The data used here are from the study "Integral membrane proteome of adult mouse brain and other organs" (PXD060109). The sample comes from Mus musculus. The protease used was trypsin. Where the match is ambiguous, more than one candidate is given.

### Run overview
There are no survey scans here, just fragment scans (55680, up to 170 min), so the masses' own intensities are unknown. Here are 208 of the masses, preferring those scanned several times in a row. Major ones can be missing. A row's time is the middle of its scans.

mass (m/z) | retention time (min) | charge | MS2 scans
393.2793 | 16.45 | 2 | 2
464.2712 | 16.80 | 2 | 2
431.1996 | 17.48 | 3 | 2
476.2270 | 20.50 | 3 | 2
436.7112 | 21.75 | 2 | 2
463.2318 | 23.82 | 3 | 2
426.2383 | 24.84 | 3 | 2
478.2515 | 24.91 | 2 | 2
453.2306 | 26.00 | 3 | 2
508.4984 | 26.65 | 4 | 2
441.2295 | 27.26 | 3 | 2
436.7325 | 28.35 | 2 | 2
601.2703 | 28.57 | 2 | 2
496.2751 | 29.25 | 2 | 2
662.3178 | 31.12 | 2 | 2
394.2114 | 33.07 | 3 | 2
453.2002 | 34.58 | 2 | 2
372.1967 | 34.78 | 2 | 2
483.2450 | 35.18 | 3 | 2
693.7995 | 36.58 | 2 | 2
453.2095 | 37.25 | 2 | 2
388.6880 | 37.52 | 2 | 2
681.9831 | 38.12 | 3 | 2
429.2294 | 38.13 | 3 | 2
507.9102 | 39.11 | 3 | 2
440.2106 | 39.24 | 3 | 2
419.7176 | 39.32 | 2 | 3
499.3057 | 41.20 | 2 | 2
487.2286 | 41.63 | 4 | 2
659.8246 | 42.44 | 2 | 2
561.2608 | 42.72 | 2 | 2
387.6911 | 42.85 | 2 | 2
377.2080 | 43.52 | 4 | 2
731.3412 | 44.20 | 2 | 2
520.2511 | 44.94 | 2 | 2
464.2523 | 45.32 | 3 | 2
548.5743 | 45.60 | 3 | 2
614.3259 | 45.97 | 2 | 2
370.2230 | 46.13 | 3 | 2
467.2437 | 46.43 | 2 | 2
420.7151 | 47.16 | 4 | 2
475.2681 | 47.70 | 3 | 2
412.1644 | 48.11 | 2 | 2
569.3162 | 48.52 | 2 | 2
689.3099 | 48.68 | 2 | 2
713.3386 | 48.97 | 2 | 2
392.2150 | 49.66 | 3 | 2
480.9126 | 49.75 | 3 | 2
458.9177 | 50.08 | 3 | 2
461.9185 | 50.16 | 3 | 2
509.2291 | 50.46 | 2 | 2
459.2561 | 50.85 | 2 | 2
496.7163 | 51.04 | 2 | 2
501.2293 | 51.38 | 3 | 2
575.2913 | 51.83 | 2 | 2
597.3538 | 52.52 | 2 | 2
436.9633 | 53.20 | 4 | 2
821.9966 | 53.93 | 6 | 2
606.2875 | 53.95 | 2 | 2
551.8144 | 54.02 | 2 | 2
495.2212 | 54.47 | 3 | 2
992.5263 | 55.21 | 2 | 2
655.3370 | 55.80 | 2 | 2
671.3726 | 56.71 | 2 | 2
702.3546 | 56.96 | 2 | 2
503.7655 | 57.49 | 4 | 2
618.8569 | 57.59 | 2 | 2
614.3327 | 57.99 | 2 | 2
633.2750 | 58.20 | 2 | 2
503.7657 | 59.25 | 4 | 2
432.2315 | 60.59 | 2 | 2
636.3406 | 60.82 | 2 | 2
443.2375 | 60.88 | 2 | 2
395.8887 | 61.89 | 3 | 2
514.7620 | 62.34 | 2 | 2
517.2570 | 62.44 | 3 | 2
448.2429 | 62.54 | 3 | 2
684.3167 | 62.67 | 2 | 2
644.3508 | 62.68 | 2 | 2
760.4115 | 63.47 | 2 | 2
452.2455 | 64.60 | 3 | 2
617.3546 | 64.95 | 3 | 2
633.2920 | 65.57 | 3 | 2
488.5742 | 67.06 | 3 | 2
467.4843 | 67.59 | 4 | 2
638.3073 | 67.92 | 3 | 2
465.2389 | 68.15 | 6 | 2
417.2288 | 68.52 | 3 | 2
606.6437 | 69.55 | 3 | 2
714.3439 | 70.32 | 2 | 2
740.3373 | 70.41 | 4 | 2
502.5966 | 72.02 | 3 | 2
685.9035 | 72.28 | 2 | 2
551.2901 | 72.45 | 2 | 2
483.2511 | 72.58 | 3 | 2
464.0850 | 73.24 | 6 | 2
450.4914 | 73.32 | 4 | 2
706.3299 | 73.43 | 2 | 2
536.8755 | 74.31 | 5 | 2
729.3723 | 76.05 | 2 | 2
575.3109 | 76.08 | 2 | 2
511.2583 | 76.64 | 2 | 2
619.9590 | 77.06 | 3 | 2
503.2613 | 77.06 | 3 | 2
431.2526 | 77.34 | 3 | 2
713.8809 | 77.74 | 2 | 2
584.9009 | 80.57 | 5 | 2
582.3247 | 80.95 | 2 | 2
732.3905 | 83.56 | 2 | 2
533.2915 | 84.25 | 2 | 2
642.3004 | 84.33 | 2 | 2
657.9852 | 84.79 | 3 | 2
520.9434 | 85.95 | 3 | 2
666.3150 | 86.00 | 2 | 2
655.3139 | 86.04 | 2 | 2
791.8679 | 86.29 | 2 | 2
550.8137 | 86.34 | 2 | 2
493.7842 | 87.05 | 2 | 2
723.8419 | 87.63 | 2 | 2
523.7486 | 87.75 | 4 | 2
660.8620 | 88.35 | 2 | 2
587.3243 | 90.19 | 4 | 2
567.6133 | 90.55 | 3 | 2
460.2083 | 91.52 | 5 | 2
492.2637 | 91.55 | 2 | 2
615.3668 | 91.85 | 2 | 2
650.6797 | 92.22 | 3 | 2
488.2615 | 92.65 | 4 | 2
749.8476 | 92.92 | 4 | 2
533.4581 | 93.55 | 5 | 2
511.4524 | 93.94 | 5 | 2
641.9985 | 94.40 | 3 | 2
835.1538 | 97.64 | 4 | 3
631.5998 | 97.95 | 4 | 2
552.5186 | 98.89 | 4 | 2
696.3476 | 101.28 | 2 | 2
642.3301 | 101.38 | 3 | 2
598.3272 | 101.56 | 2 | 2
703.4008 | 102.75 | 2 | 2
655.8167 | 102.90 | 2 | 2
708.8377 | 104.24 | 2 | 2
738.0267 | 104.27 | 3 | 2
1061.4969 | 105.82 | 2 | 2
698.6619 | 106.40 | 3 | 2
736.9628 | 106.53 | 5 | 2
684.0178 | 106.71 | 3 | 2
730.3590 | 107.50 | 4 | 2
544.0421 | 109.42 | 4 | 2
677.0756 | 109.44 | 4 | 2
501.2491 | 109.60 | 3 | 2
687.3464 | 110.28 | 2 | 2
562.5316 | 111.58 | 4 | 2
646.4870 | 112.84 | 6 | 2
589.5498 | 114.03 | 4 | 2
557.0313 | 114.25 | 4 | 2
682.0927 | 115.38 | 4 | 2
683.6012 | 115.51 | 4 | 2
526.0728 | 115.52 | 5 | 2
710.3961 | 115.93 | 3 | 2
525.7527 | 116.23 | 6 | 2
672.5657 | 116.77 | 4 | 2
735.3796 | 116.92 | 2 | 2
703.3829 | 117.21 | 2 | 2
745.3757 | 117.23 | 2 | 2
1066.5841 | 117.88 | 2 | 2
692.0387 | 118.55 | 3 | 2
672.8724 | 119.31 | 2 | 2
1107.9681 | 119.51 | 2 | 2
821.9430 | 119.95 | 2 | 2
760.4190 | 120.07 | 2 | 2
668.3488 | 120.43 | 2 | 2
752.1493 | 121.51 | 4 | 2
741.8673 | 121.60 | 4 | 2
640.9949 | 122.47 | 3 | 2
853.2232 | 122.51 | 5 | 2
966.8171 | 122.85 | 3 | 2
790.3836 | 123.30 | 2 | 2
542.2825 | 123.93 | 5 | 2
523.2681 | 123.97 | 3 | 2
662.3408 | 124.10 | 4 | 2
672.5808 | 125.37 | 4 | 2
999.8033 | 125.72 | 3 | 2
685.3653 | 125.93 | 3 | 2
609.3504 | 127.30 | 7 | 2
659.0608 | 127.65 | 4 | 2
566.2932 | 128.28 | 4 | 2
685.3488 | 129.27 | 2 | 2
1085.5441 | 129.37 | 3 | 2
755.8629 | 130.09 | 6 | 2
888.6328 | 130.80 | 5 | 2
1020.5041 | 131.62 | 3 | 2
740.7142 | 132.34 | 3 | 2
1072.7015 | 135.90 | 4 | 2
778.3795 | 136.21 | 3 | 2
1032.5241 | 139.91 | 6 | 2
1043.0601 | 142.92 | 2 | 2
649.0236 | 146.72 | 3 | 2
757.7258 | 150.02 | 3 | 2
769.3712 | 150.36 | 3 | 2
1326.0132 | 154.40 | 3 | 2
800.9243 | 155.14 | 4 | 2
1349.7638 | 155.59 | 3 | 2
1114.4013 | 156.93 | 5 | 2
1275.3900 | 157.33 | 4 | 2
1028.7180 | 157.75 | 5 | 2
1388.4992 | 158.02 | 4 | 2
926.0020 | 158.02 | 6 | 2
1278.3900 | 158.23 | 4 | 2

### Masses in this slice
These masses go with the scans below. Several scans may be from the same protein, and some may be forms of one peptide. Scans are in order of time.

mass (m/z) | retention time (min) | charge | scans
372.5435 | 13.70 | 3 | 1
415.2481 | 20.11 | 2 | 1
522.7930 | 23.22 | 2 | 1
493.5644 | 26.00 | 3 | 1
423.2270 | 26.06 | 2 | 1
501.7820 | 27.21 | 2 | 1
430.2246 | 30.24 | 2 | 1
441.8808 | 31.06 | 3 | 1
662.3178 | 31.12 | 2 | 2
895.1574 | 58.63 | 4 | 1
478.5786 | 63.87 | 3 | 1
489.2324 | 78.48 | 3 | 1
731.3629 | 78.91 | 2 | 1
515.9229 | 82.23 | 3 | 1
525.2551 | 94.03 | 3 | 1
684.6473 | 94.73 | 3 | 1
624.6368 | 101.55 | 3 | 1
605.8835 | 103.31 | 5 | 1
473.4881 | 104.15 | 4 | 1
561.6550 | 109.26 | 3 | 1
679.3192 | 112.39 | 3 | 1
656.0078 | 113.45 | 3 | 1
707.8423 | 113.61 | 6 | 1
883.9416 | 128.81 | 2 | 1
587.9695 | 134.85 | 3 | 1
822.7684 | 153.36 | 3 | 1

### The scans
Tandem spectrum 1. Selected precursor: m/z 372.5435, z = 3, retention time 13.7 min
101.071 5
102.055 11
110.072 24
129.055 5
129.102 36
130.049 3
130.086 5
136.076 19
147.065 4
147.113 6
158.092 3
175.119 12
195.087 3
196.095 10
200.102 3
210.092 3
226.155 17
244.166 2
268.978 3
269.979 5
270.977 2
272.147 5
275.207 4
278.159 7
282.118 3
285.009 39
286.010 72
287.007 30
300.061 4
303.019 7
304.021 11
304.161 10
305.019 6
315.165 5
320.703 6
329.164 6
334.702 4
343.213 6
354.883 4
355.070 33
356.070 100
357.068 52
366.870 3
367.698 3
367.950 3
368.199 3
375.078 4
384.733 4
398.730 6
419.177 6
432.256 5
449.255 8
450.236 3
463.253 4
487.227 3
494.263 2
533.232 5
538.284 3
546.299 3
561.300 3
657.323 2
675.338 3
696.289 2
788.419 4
Peptide: KAQLEQS(fo)KR
Match confidence: outside chance
Alternative assignments: KAQLEQSK(fo)R - outside chance
From: Spectrin beta chain, erythrocytic (Sptb, P15508), if the peptide is right
Fragment annotation (first sequence): 101.07 is imm. Q, 102.06 is imm. E, 158.09 is y1-NH3+, 175.12 is y1+, 329.16 is y5-H2O++, 366.87 is prec-NH3+++, 450.24 is y7-NH3++, 494.26 is y8++, 546.30 is y4+, 657.32 is y5-H2O+, 675.34 is y5+, 788.42 is y6+

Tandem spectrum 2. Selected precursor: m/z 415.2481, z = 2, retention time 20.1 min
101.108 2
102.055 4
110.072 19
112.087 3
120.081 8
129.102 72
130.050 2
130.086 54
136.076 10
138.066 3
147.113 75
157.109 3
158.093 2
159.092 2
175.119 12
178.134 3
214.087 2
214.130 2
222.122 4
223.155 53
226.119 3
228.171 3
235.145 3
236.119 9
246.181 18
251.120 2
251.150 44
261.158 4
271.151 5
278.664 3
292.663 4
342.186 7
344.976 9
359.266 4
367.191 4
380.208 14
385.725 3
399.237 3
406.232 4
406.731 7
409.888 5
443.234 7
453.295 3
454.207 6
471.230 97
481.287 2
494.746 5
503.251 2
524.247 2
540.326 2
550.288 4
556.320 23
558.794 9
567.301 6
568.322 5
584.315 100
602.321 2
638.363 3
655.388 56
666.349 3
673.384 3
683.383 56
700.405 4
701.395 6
Peptide: RGQELVK
Match confidence: secure
From: Spectrin beta chain, erythrocytic (Sptb, P15508)
Fragment annotation: 101.11 is imm. K, 102.06 is imm. E, 112.09 is imm. R-NH3, 129.10 is y1-H2O+, 130.09 is y1-NH3+, 147.11 is y1+, 214.13 is b2+, 228.17 is y2-H2O+, 236.12 is b4++, 246.18 is y2+, 292.66 is b5++, 342.19 is b3+, 359.27 is y3+, 406.73 is prec-NH3++, 443.23 is a4+, 454.21 is b4-NH3+, 471.23 is b4+, 556.32 is a5+, 584.32 is b5+, 655.39 is a6+, 673.38 is y6+, 683.38 is b6+

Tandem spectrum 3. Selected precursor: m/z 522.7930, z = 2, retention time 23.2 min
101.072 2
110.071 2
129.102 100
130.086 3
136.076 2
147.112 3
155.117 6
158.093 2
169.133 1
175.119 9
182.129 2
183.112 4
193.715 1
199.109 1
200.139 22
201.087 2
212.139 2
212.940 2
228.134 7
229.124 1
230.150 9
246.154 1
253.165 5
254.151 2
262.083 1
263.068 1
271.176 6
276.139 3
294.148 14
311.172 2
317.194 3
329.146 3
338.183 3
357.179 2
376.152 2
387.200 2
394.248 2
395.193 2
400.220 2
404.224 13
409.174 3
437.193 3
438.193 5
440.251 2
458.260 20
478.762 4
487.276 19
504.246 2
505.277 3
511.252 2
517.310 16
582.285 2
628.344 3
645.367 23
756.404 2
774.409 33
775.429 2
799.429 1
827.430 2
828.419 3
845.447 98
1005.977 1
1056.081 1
Peptide: AKAEQLSAAR
Match confidence: secure
From: Spectrin beta chain, erythrocytic (Sptb, P15508)
Fragment annotation: 101.07 is imm. Q, 158.09 is y1-NH3+, 175.12 is y1+, 182.13 is b2-H2O+, 183.11 is b2-NH3+, 200.14 is b2+, 201.09 is AE internal, 246.15 is y2+, 253.17 is b3-H2O+, 254.15 is b3-NH3+, 271.18 is b3+, 317.19 is y3+, 329.15 is AEQ internal, 387.20 is y4-NH3+, 400.22 is b4+, 404.22 is y4+, 478.76 is y9-NH3++, 487.28 is y9++, 511.25 is b5-NH3+, 517.31 is y5+, 628.34 is y6-NH3+, 645.37 is y6+, 756.40 is y7-H2O+, 774.41 is y7+, 799.43 is b8+, 827.43 is y8-H2O+, 828.42 is y8-NH3+, 845.45 is y8+

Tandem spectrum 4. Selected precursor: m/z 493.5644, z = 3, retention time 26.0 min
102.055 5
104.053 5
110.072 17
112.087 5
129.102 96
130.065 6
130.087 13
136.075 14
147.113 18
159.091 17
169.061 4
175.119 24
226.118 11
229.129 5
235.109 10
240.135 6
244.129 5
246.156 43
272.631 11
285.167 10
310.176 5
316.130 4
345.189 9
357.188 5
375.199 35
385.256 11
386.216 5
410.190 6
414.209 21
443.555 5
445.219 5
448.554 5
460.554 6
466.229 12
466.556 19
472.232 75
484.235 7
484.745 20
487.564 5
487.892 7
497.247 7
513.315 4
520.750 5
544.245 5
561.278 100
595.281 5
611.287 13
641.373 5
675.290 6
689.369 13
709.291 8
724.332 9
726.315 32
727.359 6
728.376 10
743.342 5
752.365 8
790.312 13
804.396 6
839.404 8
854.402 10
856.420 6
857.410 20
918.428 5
Peptide: RQEM(ox)NDKWEAR
Match confidence: secure
From: Spectrin beta chain, erythrocytic (Sptb, P15508)
Fragment annotation: 102.06 is imm. E, 104.05 is imm. M, 112.09 is imm. R-NH3, 159.09 is imm. W, 175.12 is y1+, 229.13 is y2-NH3+, 246.16 is y2+, 272.63 is y4-NH3++, 285.17 is b2+, 345.19 is y5++, 357.19 is y3-H2O+, 375.20 is y3+, 386.22 is a3+, 414.21 is b3+, 472.23 is prec-CH4SO+++, 487.56 is prec-H2O+++, 487.89 is prec-NH3+++, 497.25 is b4-CH4SO+, 544.25 is y4-NH3+, 561.28 is y4+, 611.29 is b5-CH4SO+, 675.29 is b5+, 689.37 is y5+, 726.32 is b6-CH4SO+, 790.31 is b6+, 804.40 is y6+

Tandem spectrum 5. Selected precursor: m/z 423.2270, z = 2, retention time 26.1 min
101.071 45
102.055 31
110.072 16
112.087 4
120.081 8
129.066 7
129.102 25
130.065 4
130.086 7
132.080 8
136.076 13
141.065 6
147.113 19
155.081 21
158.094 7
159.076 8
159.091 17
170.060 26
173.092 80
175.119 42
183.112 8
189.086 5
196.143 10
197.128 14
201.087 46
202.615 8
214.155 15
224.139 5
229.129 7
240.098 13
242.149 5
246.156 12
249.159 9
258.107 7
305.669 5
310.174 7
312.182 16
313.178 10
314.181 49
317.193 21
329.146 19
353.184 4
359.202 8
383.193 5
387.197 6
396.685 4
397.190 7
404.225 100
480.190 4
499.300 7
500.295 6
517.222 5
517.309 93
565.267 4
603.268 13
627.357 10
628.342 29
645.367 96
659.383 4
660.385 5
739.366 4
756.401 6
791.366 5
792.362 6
Against scan 3, this peptide measures about 199.13 Da lighter. Recurring here: that scan's y1+, y2+, y3+, y4+, y5+ and y6+. Shifted by that mass: scan 3's b4+ to 201.09 (b2+ here).
Peptide: AEQLSAAR
Match confidence: secure
From: Spectrin beta chain, erythrocytic (Sptb, P15508)
Fragment annotation: 101.07 is imm. Q, 102.06 is imm. E, 112.09 is imm. R-NH3, 141.07 is SA-H2O internal, 158.09 is y1-NH3+, 159.08 is SA internal, 173.09 is a2+, 175.12 is y1+, 201.09 is b2+, 202.62 is y4++, 214.16 is QL-CO internal, 229.13 is y2-NH3+, 240.10 is EQ-H2O internal, 242.15 is QL internal, 246.16 is y2+, 258.11 is EQ internal, 314.18 is y6-H2O++, 317.19 is y3+, 329.15 is b3+, 387.20 is y4-NH3+, 404.23 is y4+, 499.30 is y5-H2O+, 517.31 is y5+, 627.36 is y6-H2O+, 628.34 is y6-NH3+, 645.37 is y6+, 756.40 is y7-H2O+

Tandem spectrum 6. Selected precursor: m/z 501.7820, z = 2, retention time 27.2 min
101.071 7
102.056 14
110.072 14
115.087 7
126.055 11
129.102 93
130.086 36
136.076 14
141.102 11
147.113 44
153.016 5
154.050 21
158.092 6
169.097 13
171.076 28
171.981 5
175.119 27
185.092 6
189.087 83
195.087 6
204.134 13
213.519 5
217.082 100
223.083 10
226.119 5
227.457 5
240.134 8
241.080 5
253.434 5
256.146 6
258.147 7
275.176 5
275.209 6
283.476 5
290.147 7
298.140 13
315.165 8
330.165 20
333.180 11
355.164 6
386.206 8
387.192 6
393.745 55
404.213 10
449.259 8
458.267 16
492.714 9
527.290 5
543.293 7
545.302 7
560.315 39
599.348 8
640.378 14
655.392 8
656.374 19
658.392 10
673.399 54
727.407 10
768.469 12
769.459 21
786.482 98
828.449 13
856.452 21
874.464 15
Peptide: SELIRQEK
Match confidence: secure
From: a variant or close relative of Spectrin beta chain, erythrocytic (Sptb, P15508)
Fragment annotation: 101.07 is imm. Q, 102.06 is imm. E, 129.10 is y1-H2O+, 130.09 is y1-NH3+, 147.11 is y1+, 189.09 is a2+, 217.08 is b2+, 258.15 is y2-H2O+, 330.17 is b3+, 386.21 is y3-H2O+, 393.75 is y6++, 404.21 is y3+, 449.26 is y7-H2O++, 458.27 is y7++, 527.29 is IRQE internal, 543.29 is y4-NH3+, 560.32 is y4+, 599.35 is b5+, 655.39 is y5-H2O+, 656.37 is y5-NH3+, 673.40 is y5+, 727.41 is b6+, 768.47 is y6-H2O+, 769.46 is y6-NH3+, 786.48 is y6+, 856.45 is b7+

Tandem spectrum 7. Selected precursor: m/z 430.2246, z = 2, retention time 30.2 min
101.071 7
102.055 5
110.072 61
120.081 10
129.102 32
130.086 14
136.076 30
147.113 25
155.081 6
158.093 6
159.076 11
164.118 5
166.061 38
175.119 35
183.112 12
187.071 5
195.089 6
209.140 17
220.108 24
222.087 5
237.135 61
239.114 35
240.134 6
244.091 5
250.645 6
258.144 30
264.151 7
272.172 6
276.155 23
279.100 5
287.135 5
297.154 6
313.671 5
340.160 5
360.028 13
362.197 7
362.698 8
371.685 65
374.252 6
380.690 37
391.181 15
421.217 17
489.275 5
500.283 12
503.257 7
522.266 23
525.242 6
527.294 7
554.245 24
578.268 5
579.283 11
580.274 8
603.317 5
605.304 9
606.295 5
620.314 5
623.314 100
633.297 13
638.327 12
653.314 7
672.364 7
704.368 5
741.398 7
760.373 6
Peptide: VHTAFER
Match confidence: probable
From: Spectrin beta chain, erythrocytic (Sptb, P15508)
Fragment annotation: 102.06 is imm. E, 110.07 is imm. H, 120.08 is imm. F, 158.09 is y1-NH3+, 175.12 is y1+, 209.14 is a2+, 237.14 is b2+, 239.11 is HT internal, 287.14 is y2-NH3+, 371.69 is y6-H2O++, 380.69 is y6++, 421.22 is prec-H2O++, 522.27 is y4+, 605.30 is y5-H2O+, 623.31 is y5+, 760.37 is y6+
Apparently also in the isolation window: ITHTGQVYDEK, 3+, precursor 430.88. Ions: 147.11 is y1+, 276.16 is y2+, 391.18 is y3+, 554.25 is y4+, 638.33 is b6+, 653.31 is y5+

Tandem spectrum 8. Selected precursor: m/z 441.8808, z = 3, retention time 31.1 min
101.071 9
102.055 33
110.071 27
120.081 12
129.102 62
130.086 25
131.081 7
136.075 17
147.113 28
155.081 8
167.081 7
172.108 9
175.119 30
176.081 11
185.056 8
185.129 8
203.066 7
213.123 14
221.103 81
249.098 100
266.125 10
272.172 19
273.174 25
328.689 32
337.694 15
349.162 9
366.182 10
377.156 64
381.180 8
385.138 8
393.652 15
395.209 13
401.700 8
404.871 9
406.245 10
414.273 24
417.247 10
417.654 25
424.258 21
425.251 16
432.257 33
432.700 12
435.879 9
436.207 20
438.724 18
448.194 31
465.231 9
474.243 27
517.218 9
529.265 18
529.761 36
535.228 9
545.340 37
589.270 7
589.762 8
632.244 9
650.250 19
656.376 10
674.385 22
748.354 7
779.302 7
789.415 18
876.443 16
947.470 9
Peptide: (pyro)-QHQASDEIREK
Match confidence: secure
From: Spectrin beta chain, erythrocytic (Sptb, P15508)
Fragment annotation: 101.07 is imm. Q, 102.06 is imm. E, 110.07 is imm. H, 129.10 is y1-H2O+, 130.09 is y1-NH3+, 147.11 is y1+, 185.06 is SD-H2O internal, 203.07 is SD internal, 221.10 is a2+, 249.10 is b2+, 266.13 is HQ internal, 273.17 is y4++, 328.69 is y5-H2O++, 337.69 is y5++, 349.16 is a3+, 377.16 is b3+, 395.21 is y6++, 404.87 is y10+++, 432.26 is y3+, 435.88 is prec-H2O+++, 436.21 is prec-NH3+++, 438.72 is y7++, 448.19 is b4+, 474.24 is y8++, 517.22 is b5-H2O+, 529.27 is y9-H2O++, 529.76 is y9-NH3++, 535.23 is b5+, 545.34 is y4+, 589.27 is b10++, 632.24 is b6-H2O+, 650.25 is b6+, 656.38 is y5-H2O+, 674.39 is y5+, 779.30 is b7+, 789.42 is y6+, 876.44 is y7+, 947.47 is y8+

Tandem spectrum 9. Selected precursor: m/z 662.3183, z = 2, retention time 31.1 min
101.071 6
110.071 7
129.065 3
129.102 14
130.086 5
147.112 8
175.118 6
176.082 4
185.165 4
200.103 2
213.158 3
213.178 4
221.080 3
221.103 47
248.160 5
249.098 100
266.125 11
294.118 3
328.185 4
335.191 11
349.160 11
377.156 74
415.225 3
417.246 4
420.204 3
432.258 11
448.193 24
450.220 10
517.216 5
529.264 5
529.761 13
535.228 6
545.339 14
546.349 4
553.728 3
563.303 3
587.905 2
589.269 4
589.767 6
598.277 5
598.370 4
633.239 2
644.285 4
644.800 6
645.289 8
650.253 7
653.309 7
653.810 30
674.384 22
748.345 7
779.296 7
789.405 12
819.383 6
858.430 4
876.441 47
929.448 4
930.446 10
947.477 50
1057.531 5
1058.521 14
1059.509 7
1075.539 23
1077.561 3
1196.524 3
The same neutral mass as scan 8, in a different charge state and at about the same time. Shared peaks include that scan's b10++, y1+, y3+, y4+, y5+, y6+, y7+ and y8+.
Peptide: (pyro)-QHQASDEIREK
Match confidence: secure
From: Spectrin beta chain, erythrocytic (Sptb, P15508)
Fragment annotation: 101.07 is imm. Q, 110.07 is imm. H, 129.10 is y1-H2O+, 130.09 is y1-NH3+, 147.11 is y1+, 200.10 is QA internal, 221.10 is a2+, 249.10 is b2+, 266.13 is HQ internal, 349.16 is a3+, 377.16 is b3+, 415.23 is y3-NH3+, 432.26 is y3+, 448.19 is b4+, 517.22 is b5-H2O+, 529.26 is y9-H2O++, 529.76 is y9-NH3++, 535.23 is b5+, 545.34 is y4+, 589.27 is b10++, 650.25 is b6+, 653.31 is prec-H2O++, 653.81 is prec-NH3++, 674.38 is y5+, 779.30 is b7+, 789.41 is y6+, 858.43 is y7-H2O+, 876.44 is y7+, 930.45 is y8-NH3+, 947.48 is y8+, 1057.53 is y9-H2O+, 1058.52 is y9-NH3+, 1075.54 is y9+

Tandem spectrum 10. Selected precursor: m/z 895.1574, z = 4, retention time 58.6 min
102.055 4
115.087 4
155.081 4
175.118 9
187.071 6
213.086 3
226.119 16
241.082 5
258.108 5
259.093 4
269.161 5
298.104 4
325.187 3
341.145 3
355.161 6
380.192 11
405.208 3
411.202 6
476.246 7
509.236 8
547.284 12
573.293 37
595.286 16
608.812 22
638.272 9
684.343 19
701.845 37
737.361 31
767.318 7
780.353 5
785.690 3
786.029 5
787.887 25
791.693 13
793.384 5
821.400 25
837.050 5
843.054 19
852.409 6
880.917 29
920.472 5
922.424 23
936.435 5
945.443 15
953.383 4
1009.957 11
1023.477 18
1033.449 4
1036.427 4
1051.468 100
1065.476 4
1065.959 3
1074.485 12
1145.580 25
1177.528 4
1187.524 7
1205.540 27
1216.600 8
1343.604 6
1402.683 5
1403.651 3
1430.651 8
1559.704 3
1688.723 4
Peptide: (pyro)-QTPERPTEEPGPQEEEGETAGEAPQVHHAATER
Match confidence: secure
From: Spectrin beta chain, erythrocytic (Sptb, P15508)
Fragment annotation: 102.06 is imm. E, 155.08 is PG internal, 175.12 is y1+, 187.07 is EG internal, 213.09 is b2+, 226.12 is PQ internal, 241.08 is EE-H2O internal, 258.11 is QE internal, 259.09 is EE internal, 325.19 is PQV internal, 355.16 is PQE internal, 380.19 is PGPQ internal, 405.21 is y3+, 411.20 is y7++, 476.25 is y4+, 509.24 is PGPQE internal, 547.28 is y5+, 573.29 is y10++, 595.29 is b5+, 608.81 is y11++, 684.34 is y6+, 701.85 is y13++, 737.36 is y14++, 780.35 is b14++, 787.89 is y15++, 791.69 is y22+++, 793.38 is b7+, 821.40 is y7+, 843.05 is y24+++, 852.41 is y16++, 880.92 is y17++, 920.47 is y8+, 922.42 is b8+, 936.44 is y18-H2O++, 945.44 is y18++, 1009.96 is y19++, 1023.48 is a9+, 1033.45 is b9-H2O+, 1051.47 is b9+, 1065.48 is y20-H2O++, 1065.96 is y20-NH3++, 1074.49 is y20++, 1145.58 is y10+, 1187.52 is b11-H2O+, 1205.54 is b11+, 1402.68 is y13+, 1430.65 is b13+, 1559.70 is b14+, 1688.72 is b15+

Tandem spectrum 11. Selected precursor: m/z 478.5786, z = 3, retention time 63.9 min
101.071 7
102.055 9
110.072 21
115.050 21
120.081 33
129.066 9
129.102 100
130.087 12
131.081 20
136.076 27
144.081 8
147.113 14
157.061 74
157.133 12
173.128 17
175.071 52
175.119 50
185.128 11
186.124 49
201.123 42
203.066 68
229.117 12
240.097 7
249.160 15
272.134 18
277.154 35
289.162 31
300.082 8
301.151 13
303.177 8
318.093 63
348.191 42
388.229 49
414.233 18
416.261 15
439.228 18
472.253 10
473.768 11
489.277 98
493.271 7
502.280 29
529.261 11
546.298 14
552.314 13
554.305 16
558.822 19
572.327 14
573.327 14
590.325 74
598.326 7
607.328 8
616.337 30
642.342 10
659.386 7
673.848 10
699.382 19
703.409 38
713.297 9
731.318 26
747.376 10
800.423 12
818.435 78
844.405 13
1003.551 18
Peptide: SDDLGKDLTTVNR
Match confidence: secure
From: Spectrin beta chain, erythrocytic (Sptb, P15508)
Fragment annotation: 173.13 is TV-CO internal, 175.07 is a2+, 175.12 is y1+, 186.12 is GK internal, 201.12 is TV internal, 203.07 is b2+, 229.12 is DL internal, 272.13 is y2-NH3+, 289.16 is y2+, 300.08 is b3-H2O+, 301.15 is GKD internal, 318.09 is b3+, 388.23 is y3+, 414.23 is DLGK internal, 472.25 is y4-NH3+, 473.77 is y8++, 489.28 is y4+, 493.27 is y9-H2O++, 502.28 is y9++, 558.82 is y10++, 590.33 is y5+, 607.33 is y11-H2O++, 616.34 is y11++, 673.85 is y12++, 703.41 is y6+, 731.32 is b7+, 800.42 is y7-H2O+, 818.44 is y7+, 844.41 is b8+, 1003.55 is y9+

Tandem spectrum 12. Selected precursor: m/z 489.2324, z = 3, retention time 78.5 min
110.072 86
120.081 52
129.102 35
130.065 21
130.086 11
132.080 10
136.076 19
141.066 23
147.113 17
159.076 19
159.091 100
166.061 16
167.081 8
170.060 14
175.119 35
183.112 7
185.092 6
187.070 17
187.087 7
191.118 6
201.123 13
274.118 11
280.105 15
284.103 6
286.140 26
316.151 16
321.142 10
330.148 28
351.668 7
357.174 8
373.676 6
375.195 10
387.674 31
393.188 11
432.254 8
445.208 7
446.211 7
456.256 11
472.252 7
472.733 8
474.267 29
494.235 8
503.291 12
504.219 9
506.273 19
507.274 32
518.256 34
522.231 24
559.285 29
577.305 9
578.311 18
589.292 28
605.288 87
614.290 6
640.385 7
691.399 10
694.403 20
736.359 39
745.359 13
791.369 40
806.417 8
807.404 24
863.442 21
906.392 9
Peptide: (fo)-HNLEHAFDVAER
Match confidence: probable
From: Spectrin beta chain, erythrocytic (Sptb, P15508)
Fragment annotation: 110.07 is imm. H, 120.08 is imm. F, 166.06 is b1+, 175.12 is y1+, 280.11 is b2+, 286.14 is DVA internal, 321.14 is b5-H2O++, 330.15 is b5++, 375.20 is y3+, 393.19 is b3+, 456.26 is y4-H2O+, 472.73 is y8++, 474.27 is y4+, 494.24 is a4+, 504.22 is b4-H2O+, 522.23 is b4+, 589.29 is y5+, 736.36 is y6+, 807.40 is y7+

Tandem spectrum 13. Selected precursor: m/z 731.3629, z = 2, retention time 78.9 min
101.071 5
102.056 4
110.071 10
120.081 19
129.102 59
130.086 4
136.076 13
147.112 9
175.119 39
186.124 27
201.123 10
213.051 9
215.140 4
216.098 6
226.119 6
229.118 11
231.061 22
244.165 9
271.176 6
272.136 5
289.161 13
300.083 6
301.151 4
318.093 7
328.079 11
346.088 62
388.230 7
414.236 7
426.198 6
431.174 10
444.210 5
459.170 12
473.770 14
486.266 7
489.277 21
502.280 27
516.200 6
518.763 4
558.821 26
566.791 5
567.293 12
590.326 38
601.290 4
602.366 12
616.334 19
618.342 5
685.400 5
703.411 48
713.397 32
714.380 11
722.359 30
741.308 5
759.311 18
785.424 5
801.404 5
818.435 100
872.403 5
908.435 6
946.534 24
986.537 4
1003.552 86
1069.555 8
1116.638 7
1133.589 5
Compared with scan 11, the neutral mass is about 28.00 Da heavier. The peaks in common include that scan's y5+, y6+, y7+, y8++, y9+, y9++, y10++ and y11++. Shifted by that mass: that scan's b2+ to 231.06, b3+ to 346.09, b7+ to 759.31, b8+ to 872.40.
Peptide: (fo)-SDDLGKDLTTVNR
Match confidence: probable
From: Spectrin beta chain, erythrocytic (Sptb, P15508)
Fragment annotation: 175.12 is y1+, 186.12 is GK internal, 201.12 is TV internal, 213.05 is b2-H2O+, 215.14 is LT internal, 229.12 is DL internal, 231.06 is b2+, 272.14 is y2-NH3+, 289.16 is y2+, 301.15 is GKD internal, 318.09 is a3+, 328.08 is b3-H2O+, 346.09 is b3+, 388.23 is y3+, 414.24 is DLGK internal, 431.17 is a4+, 459.17 is b4+, 473.77 is y8++, 489.28 is y4+, 502.28 is y9++, 558.82 is y10++, 590.33 is y5+, 616.33 is y11++, 685.40 is y6-H2O+, 703.41 is y6+, 722.36 is prec-H2O++, 741.31 is b7-H2O+, 759.31 is b7+, 801.40 is y7-NH3+, 818.44 is y7+, 872.40 is b8+, 946.53 is y8+, 1003.55 is y9+, 1116.64 is y10+

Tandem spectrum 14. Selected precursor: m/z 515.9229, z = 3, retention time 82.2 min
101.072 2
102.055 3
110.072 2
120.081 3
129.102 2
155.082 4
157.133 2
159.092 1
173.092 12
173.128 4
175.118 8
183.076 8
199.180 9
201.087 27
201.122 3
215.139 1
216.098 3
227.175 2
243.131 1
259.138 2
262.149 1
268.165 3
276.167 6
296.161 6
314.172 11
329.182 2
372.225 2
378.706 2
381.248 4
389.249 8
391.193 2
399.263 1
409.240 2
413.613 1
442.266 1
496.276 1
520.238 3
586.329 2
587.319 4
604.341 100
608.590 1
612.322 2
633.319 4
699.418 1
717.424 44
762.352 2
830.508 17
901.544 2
Peptide: HKEFLEELEESR
Match confidence: probable
From: Spectrin beta chain, erythrocytic (Sptb, P15508)
Fragment annotation: 102.06 is imm. E, 110.07 is imm. H, 120.08 is imm. F, 175.12 is y1+, 262.15 is y2+, 391.19 is y3+, 520.24 is y4+, 633.32 is y5+, 762.35 is y6+
Apparently also in the isolation window: EALISQLTR, 2+, precursor 515.80. Ions: 201.09 is b2+, 276.17 is y2+, 314.17 is b3+, 389.25 is y3+, 604.34 is y5+, 717.42 is y6+, 830.51 is y7+, 901.54 is y8+

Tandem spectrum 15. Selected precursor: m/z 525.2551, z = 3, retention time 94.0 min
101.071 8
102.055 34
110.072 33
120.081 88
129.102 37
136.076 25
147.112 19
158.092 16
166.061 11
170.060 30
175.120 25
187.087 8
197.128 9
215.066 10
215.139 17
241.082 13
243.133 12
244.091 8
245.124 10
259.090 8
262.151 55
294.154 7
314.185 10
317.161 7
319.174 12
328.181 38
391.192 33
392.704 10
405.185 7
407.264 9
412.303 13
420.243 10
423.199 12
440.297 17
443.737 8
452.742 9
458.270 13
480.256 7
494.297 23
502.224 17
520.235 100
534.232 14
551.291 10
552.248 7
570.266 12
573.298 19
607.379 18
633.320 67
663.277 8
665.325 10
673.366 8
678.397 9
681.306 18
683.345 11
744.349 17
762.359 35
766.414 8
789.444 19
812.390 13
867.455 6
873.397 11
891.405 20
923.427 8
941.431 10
Compared with scan 14, the neutral mass is about 28.00 Da heavier. Shared peaks include scan 14's y1+, y2+, y3+, y4+, y5+ and y6+.
Peptide: (fo)-HKEFLEELEESR
Match confidence: uncertain
Alternative assignments: HK(fo)EFLEELEESR - uncertain
From: Spectrin beta chain, erythrocytic (Sptb, P15508)
Fragment annotation (first sequence): 102.06 is imm. E, 110.07 is imm. H, 120.08 is imm. F, 158.09 is y1-NH3+, 166.06 is b1+, 175.12 is y1+, 215.14 is LE-CO internal, 241.08 is EE-H2O internal, 243.13 is LE internal, 245.12 is y2-NH3+, 259.09 is EE internal, 262.15 is y2+, 294.15 is b2+, 317.16 is y5++, 391.19 is y3+, 405.19 is b3-H2O+, 423.20 is b3+, 502.22 is y4-H2O+, 520.24 is y4+, 552.25 is b4-H2O+, 570.27 is b4+, 633.32 is y5+, 683.35 is b5+, 744.35 is y6-H2O+, 762.36 is y6+, 812.39 is b6+, 873.40 is y7-H2O+, 891.41 is y7+, 923.43 is b7-H2O+, 941.43 is b7+

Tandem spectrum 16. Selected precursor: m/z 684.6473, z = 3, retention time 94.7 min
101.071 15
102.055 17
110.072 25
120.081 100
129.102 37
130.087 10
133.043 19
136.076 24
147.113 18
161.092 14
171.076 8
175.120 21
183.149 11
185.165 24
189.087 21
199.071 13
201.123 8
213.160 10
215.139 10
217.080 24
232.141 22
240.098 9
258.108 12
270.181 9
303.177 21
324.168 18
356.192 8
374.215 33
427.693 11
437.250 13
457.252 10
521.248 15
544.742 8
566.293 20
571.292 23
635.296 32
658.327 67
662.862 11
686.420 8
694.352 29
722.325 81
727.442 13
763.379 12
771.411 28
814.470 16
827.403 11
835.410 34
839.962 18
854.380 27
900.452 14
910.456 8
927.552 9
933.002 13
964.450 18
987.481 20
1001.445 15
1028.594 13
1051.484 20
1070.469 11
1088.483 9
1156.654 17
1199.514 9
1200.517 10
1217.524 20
Peptide: VSHLEQC(cam)FSELSNM(ox)AAGR
Match confidence: secure
From: Spectrin beta chain, erythrocytic (Sptb, P15508)
Fragment annotation: 101.07 is imm. Q, 102.06 is imm. E, 110.07 is imm. H, 120.08 is imm. F, 133.04 is imm. C(cam), 175.12 is y1+, 189.09 is SE-CO internal, 199.07 is SE-H2O internal, 201.12 is LS internal, 217.08 is SE internal, 232.14 is y2+, 240.10 is EQ-H2O internal, 258.11 is EQ internal, 303.18 is y3+, 324.17 is b3+, 374.22 is y4+, 427.69 is b7++, 437.25 is b4+, 457.25 is y5-CH4SO+, 521.25 is y5+, 544.74 is b9++, 566.29 is b5+, 571.29 is y6-CH4SO+, 635.30 is y6+, 658.33 is y7-CH4SO+, 694.35 is b6+, 722.33 is y7+, 771.41 is y8-CH4SO+, 835.41 is y8+, 854.38 is b7+, 900.45 is y9-CH4SO+, 964.45 is y9+, 987.48 is y10-CH4SO+, 1001.45 is b8+, 1051.48 is y10+, 1070.47 is b9-H2O+, 1088.48 is b9+, 1199.51 is b10-H2O+, 1200.52 is b10-H2O+ isotope, 1217.52 is b10+

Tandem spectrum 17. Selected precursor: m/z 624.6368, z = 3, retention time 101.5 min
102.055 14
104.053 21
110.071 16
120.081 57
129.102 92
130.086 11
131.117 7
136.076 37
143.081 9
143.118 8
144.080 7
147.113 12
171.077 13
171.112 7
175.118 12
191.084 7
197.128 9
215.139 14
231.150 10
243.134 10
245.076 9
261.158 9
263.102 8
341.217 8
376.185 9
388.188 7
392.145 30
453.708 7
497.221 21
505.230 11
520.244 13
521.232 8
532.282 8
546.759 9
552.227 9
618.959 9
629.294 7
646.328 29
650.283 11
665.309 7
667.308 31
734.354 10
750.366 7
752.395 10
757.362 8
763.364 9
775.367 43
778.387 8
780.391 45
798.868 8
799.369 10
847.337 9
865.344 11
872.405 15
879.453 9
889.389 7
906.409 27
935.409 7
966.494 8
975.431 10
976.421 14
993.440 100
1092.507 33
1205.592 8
Peptide: KFEDFLVSMENNRDK
Match confidence: secure
From: Spectrin beta chain, erythrocytic (Sptb, P15508)
Fragment annotation: 102.06 is imm. E, 104.05 is imm. M, 120.08 is imm. F, 129.10 is y1-H2O+, 130.09 is y1-NH3+, 147.11 is y1+, 245.08 is ED internal, 261.16 is FL internal, 263.10 is DF internal, 376.19 is DFL internal, 388.19 is y6++, 392.15 is FED internal, 453.71 is y7++, 497.22 is y8++, 505.23 is EDFL internal, 520.24 is b4+, 532.28 is y4+, 546.76 is y9++, 618.96 is prec-NH3+++, 629.29 is y5-NH3+, 646.33 is y5+, 650.28 is b5-NH3+, 667.31 is b5+, 734.35 is y12++, 752.40 is a6+, 757.36 is y6-H2O+, 763.36 is b6-NH3+, 775.37 is y6+, 780.39 is b6+, 798.87 is y13++, 799.37 is y13++ isotope, 872.41 is y14++, 879.45 is b7+, 889.39 is y7-NH3+, 906.41 is y7+, 966.49 is b8+, 975.43 is y8-H2O+, 976.42 is y8-NH3+, 993.44 is y8+, 1092.51 is y9+, 1205.59 is y10+

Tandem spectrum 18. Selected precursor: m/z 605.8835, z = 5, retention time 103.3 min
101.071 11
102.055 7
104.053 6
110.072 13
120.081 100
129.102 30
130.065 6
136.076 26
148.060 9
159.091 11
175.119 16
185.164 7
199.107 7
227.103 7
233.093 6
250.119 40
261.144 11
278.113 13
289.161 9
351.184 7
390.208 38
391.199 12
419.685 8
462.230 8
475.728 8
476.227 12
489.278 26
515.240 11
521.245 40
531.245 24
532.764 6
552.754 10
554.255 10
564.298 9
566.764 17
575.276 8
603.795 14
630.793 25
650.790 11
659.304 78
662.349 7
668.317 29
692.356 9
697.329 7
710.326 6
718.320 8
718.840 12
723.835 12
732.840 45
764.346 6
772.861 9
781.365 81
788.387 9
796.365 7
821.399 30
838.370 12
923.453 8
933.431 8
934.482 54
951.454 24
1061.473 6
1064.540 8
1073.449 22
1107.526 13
Peptide: GVMEHLEHQAQGFPEEFRDSPDVTNR
Match confidence: secure
From: Spectrin beta chain, erythrocytic (Sptb, P15508)
Fragment annotation: 101.07 is imm. Q, 102.06 is imm. E, 104.05 is imm. M, 110.07 is imm. H, 120.08 is imm. F, 129.10 is a2+, 175.12 is y1+, 199.11 is PE-CO internal, 227.10 is PE internal, 289.16 is y2+, 351.18 is y6++, 390.21 is y3+, 489.28 is y4+, 521.25 is b14+++, 531.25 is b9++, 566.76 is b10++, 603.80 is y10++, 630.79 is b11++, 650.79 is b12-NH3++, 659.30 is b12++, 668.32 is y11++, 723.84 is b13-H2O++, 732.84 is b13++, 781.37 is b14++, 788.39 is y7+, 796.37 is b7+, 933.43 is b8+, 1061.47 is b9+

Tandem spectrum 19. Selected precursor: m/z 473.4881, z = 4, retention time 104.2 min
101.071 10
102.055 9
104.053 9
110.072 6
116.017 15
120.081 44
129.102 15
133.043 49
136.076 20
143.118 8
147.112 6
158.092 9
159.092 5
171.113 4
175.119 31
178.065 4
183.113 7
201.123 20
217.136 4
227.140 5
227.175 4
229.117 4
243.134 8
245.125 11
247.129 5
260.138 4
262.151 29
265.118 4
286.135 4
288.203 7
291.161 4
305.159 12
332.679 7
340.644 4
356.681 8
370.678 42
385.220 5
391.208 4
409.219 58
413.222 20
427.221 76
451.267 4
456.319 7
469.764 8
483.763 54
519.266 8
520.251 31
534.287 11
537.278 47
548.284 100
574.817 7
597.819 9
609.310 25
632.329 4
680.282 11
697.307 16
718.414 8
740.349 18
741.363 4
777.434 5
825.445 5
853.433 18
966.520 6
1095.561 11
Peptide: SDRLHMLLEVC(cam)QFSR
Match confidence: secure
From: Spectrin beta chain, erythrocytic (Sptb, P15508)
Fragment annotation: 101.07 is imm. Q, 102.06 is imm. E, 104.05 is imm. M, 110.07 is imm. H, 120.08 is imm. F, 133.04 is imm. C(cam), 158.09 is y1-NH3+, 175.12 is y1+, 201.12 is EV-CO internal, 227.18 is LL internal, 229.12 is EV internal, 243.13 is LE internal, 245.13 is y2-NH3+, 260.14 is y4-H2O++, 262.15 is y2+, 305.16 is b5++, 340.64 is y5-NH3++, 370.68 is b6++, 385.22 is DRL internal, 391.21 is y3-H2O+, 409.22 is y3+, 427.22 is b7++, 483.76 is b8++, 519.27 is y4-H2O+, 520.25 is y4-NH3+, 537.28 is y4+, 548.28 is b9++, 597.82 is b10++, 609.31 is b5+, 680.28 is y5-NH3+, 697.31 is y5+, 740.35 is b6+, 825.45 is a7+, 853.43 is b7+, 966.52 is b8+, 1095.56 is b9+

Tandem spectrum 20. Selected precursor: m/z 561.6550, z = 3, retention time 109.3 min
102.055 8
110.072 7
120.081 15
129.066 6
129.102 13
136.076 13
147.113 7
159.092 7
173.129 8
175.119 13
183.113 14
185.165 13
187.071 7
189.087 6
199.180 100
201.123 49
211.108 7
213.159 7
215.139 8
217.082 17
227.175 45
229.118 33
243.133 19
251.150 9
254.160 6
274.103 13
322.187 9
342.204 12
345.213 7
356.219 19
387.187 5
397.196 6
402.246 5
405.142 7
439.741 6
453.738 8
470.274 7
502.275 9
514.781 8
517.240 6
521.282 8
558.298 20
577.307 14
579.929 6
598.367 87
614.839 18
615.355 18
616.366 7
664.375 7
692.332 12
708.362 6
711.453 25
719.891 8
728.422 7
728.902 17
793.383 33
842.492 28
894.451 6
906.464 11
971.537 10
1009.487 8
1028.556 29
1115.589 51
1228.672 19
Peptide: LLEVLSGEMLPRPTK
Match confidence: secure
From: Spectrin beta chain, erythrocytic (Sptb, P15508)
Fragment annotation: 102.06 is imm. E, 129.10 is y1-H2O+, 147.11 is y1+, 173.13 is LS-CO internal, 183.11 is LS-H2O internal, 185.17 is VL-CO internal, 187.07 is GE internal, 199.18 is a2+, 201.12 is LS internal, 211.11 is EV-H2O internal, 213.16 is VL internal, 215.14 is LE-CO internal, 227.18 is b2+, 229.12 is EV internal, 243.13 is LE internal, 254.16 is PR internal, 274.10 is SGE internal, 342.20 is LEV internal, 345.21 is y3+, 356.22 is b3+, 387.19 is LSGE internal, 405.14 is SGEM internal, 514.78 is y9++, 558.30 is y10++, 598.37 is y5+, 614.84 is y11++, 664.38 is y12++, 711.45 is y6+, 719.89 is y13-H2O++, 728.90 is y13++, 842.49 is y7+, 971.54 is y8+, 1028.56 is y9+, 1115.59 is y10+, 1228.67 is y11+

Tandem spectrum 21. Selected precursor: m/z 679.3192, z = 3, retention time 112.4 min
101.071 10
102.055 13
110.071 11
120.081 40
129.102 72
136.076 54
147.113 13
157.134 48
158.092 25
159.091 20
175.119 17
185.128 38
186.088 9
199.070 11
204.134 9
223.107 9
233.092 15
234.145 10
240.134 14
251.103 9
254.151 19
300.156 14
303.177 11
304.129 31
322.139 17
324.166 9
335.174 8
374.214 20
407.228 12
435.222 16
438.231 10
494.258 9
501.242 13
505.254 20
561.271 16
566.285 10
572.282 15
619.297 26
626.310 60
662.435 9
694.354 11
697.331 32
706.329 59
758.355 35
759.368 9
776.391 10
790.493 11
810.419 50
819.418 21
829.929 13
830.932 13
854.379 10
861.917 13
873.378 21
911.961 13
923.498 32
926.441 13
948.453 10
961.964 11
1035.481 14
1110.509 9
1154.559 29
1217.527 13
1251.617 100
Relative to scan 16, this peptide measures about 15.98 Da lighter. Shared peaks include scan 16's b3+, b6+, b7+, b10+, y1+, y3+ and y4+. Shifted by that mass: that scan's y5+ to 505.25, y6+ to 619.30, y7+ to 706.33, y8+ to 819.42, y9+ to 948.45.
Peptide: VSHLEQC(cam)FSELSNMAAGR
Match confidence: probable
From: Spectrin beta chain, erythrocytic (Sptb, P15508)
Fragment annotation: 101.07 is imm. Q, 102.06 is imm. E, 110.07 is imm. H, 120.08 is imm. F, 158.09 is y1-NH3+, 175.12 is y1+, 303.18 is y3+, 324.17 is b3+, 374.21 is y4+, 505.25 is y5+, 619.30 is y6+, 694.35 is b6+, 706.33 is y7+, 819.42 is y8+, 854.38 is b7+, 948.45 is y9+, 1035.48 is y10+, 1217.53 is b10+
Apparently also in the isolation window: YSALIIGMAYGAK, 2+, precursor 679.36. Ions: 147.11 is y1+, 251.10 is b2+, 322.14 is b3+, 435.22 is b4+, 438.23 is y4+, 697.33 is y7+, 810.42 is y8+, 923.50 is y9+

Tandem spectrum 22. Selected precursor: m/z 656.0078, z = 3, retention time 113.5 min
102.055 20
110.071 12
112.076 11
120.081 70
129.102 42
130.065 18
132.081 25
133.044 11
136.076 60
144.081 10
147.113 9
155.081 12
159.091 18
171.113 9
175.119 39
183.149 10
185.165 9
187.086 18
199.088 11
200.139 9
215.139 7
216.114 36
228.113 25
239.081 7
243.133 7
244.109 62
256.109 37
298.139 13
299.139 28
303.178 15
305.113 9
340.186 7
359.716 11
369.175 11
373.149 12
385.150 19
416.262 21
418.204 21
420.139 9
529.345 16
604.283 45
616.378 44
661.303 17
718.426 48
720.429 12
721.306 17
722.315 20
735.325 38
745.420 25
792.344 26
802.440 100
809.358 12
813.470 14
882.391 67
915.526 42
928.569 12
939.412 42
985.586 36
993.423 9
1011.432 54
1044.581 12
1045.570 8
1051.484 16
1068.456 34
Peptide: AKNFSTC(cam)LELGESLLQR
Match confidence: secure
From: Spectrin beta chain, erythrocytic (Sptb, P15508)
Fragment annotation: 102.06 is imm. E, 120.08 is imm. F, 133.04 is imm. C(cam), 175.12 is y1+, 200.14 is b2+, 303.18 is y2+, 416.26 is y3+, 529.35 is y4+, 616.38 is y5+, 745.42 is y6+, 802.44 is y7+, 809.36 is b7+, 915.53 is y8+, 1051.48 is b9+

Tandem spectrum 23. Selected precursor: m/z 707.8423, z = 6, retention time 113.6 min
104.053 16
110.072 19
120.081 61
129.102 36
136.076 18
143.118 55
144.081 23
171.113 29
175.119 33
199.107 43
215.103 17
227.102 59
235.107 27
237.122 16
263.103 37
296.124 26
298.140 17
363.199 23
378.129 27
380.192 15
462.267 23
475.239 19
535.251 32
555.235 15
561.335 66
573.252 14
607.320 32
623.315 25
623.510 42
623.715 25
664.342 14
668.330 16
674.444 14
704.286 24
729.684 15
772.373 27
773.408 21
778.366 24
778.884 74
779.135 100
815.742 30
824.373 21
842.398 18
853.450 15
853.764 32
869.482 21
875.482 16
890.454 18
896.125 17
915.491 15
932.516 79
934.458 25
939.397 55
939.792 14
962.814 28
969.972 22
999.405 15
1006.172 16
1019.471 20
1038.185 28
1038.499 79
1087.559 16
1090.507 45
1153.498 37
Peptide: AVASEDMPESLPEAEQLLQQHAAIKEEIDAHRDDYHR
Match confidence: probable
From: Spectrin beta chain, erythrocytic (Sptb, P15508)
Fragment annotation: 104.05 is imm. M, 110.07 is imm. H, 136.08 is imm. Y, 143.12 is a2+, 171.11 is b2+, 175.12 is y1+, 298.14 is PEA internal, 475.24 is y3+, 535.25 is y8++, 555.24 is b6-H2O+, 573.25 is b6+, 623.32 is y15+++, 668.33 is PEAEQL internal, 704.29 is b7+, 815.74 is y20+++, 842.40 is y13++, 853.45 is y21+++, 896.13 is y22+++, 934.46 is y15++, 962.81 is y24+++, 969.97 is y16++, 999.41 is b10-H2O+, 1038.19 is y26+++, 1038.50 is y17++

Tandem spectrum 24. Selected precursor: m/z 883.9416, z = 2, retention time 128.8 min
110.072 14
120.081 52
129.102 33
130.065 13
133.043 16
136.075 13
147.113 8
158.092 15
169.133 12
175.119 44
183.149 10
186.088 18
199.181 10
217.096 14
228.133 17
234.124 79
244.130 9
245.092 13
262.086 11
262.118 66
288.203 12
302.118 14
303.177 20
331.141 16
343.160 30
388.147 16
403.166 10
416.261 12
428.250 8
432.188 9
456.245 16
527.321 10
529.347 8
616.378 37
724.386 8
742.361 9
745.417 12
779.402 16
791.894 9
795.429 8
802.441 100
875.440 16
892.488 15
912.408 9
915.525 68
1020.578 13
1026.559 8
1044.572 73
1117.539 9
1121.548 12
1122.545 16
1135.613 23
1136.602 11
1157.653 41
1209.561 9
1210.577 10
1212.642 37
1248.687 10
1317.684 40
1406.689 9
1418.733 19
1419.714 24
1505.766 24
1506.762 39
Compared with scan 22, the neutral mass is about 199.13 Da lighter. The peaks in common include that scan's y1+, y2+, y3+, y4+, y5+, y6+, y7+ and y8+.
Peptide: NFSTC(cam)LELGESLLQR
Match confidence: secure
From: Spectrin beta chain, erythrocytic (Sptb, P15508)
Fragment annotation: 120.08 is imm. F, 133.04 is imm. C(cam), 158.09 is y1-NH3+, 175.12 is y1+, 234.12 is a2+, 245.09 is b2-NH3+, 262.09 is TC(cam) internal, 262.12 is b2+, 303.18 is y2+, 331.14 is b3-H2O+, 403.17 is C(cam)LE internal, 416.26 is y3+, 432.19 is b4-H2O+, 529.35 is y4+, 616.38 is y5+, 745.42 is y6+, 802.44 is y7+, 915.53 is y8+, 1026.56 is y9-H2O+, 1044.57 is y9+, 1157.65 is y10+, 1317.68 is y11+, 1418.73 is y12+, 1505.77 is y13+, 1506.76 is y13+ isotope

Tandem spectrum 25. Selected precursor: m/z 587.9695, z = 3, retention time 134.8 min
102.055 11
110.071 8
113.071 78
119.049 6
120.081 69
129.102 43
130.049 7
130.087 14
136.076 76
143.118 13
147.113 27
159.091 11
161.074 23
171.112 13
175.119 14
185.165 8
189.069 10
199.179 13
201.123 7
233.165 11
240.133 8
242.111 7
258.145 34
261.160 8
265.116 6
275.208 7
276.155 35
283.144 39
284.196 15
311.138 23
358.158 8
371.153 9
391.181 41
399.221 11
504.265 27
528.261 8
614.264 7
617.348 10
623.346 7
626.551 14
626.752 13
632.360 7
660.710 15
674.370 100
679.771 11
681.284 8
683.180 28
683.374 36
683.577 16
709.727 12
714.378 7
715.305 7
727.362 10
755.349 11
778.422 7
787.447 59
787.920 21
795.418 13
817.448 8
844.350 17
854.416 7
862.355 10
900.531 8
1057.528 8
Peptide: YFYTGTEILGLIDEK
Match confidence: secure
From: Spectrin beta chain, erythrocytic (Sptb, P15508)
Fragment annotation: 102.06 is imm. E, 120.08 is imm. F, 129.10 is y1-H2O+, 130.09 is y1-NH3+, 136.08 is imm. Y, 143.12 is LG-CO internal, 147.11 is y1+, 171.11 is LG internal, 258.15 is y2-H2O+, 265.12 is YT internal, 276.16 is y2+, 283.14 is a2+, 284.20 is ILG internal, 311.14 is b2+, 358.16 is IDE internal, 391.18 is y3+, 399.22 is GLID internal, 504.27 is y4+, 614.26 is b5-H2O+, 617.35 is y5+, 674.37 is y6+, 715.31 is b6-H2O+, 787.45 is y7+, 844.35 is b7-H2O+, 862.36 is b7+, 900.53 is y8+

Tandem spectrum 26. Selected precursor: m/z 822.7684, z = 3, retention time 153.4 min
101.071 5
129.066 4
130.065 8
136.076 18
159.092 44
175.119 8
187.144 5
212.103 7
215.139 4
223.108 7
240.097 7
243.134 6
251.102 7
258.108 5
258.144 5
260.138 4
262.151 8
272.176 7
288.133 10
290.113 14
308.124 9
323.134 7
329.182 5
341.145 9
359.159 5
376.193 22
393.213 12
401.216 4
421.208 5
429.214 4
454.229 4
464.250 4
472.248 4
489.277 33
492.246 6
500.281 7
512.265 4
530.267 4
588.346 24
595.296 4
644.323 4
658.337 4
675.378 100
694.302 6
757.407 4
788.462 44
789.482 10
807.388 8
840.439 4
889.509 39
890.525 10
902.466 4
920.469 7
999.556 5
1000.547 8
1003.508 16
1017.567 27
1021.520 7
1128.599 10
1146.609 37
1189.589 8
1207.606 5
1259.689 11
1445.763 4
Peptide: YSGLASDLLTWIEQTISVLNSR
Match confidence: secure
From: Spectrin beta chain, erythrocytic (Sptb, P15508)
Fragment annotation: 101.07 is imm. Q, 136.08 is imm. Y, 159.09 is imm. W, 175.12 is y1+, 187.14 is LT-CO internal, 215.14 is LT internal, 223.11 is a2+, 240.10 is EQ-H2O internal, 243.13 is IE internal, 251.10 is b2+, 258.11 is EQ internal, 258.14 is SGL internal, 260.14 is TW-CO internal, 262.15 is y2+, 288.13 is TW internal, 290.11 is b3-H2O+, 308.12 is b3+, 329.18 is SGLA internal, 376.19 is y3+, 393.21 is a4+, 401.22 is LTW internal, 421.21 is b4+, 429.21 is WIE internal, 464.25 is a5+, 472.25 is y4-NH3+, 489.28 is y4+, 492.25 is b5+, 500.28 is y9-H2O++, 588.35 is y5+, 675.38 is y6+, 694.30 is b7+, 788.46 is y7+, 807.39 is b8+, 889.51 is y8+, 902.47 is b9-H2O+, 920.47 is b9+, 999.56 is y9-H2O+, 1000.55 is y9-NH3+, 1003.51 is b10-H2O+, 1017.57 is y9+, 1021.52 is b10+, 1128.60 is y10-H2O+, 1146.61 is y10+, 1189.59 is b11-H2O+, 1207.61 is b11+, 1259.69 is y11+, 1445.76 is y12+

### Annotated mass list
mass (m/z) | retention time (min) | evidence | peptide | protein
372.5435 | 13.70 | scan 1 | KAQLEQS(fo)KR (only a guess) | Sptb, if the peptide is right
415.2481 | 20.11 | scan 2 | RGQELVK | Sptb
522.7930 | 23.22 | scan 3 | AKAEQLSAAR | Sptb
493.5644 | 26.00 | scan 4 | RQEM(ox)NDKWEAR | Sptb
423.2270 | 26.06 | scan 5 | AEQLSAAR | Sptb
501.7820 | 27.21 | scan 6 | SELIRQEK | a variant or close relative of Sptb
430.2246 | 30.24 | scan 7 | VHTAFER | Sptb
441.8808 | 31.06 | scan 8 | (pyro)-QHQASDEIREK | Sptb
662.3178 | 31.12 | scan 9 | (pyro)-QHQASDEIREK | Sptb
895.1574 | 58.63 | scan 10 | (pyro)-QTPERPTEEPGPQEEEGETAGEAPQVHHAATER | Sptb
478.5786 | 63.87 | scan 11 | SDDLGKDLTTVNR | Sptb
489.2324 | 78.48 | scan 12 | (fo)-HNLEHAFDVAER | Sptb
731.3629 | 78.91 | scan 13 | (fo)-SDDLGKDLTTVNR | Sptb
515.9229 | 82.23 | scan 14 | HKEFLEELEESR | Sptb
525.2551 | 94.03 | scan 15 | (fo)-HKEFLEELEESR (site uncertain) | Sptb
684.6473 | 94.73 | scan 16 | VSHLEQC(cam)FSELSNM(ox)AAGR | Sptb
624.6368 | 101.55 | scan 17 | KFEDFLVSMENNRDK | Sptb
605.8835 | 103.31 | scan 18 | GVMEHLEHQAQGFPEEFRDSPDVTNR | Sptb
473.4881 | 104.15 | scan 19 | SDRLHMLLEVC(cam)QFSR | Sptb
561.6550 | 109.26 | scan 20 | LLEVLSGEMLPRPTK | Sptb
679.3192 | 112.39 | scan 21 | VSHLEQC(cam)FSELSNMAAGR | Sptb
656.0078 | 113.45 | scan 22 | AKNFSTC(cam)LELGESLLQR | Sptb
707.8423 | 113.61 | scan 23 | AVASEDMPESLPEAEQLLQQHAAIKEEIDAHRDDYHR | Sptb
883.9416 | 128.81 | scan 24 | NFSTC(cam)LELGESLLQR | Sptb
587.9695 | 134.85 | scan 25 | YFYTGTEILGLIDEK | Sptb
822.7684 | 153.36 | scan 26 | YSGLASDLLTWIEQTISVLNSR | Sptb

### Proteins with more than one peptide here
- Scans 2, 3, 4, 5, 6, 7, 8, 9, 10, 11, 12, 13, 14, 15, 16, 17, 18, 19, 20, 21, 22, 23, 24, 25 and 26: 21 peptides of Spectrin beta chain, erythrocytic (Sptb, P15508) or of its close relatives. Scan 1 may belong here too.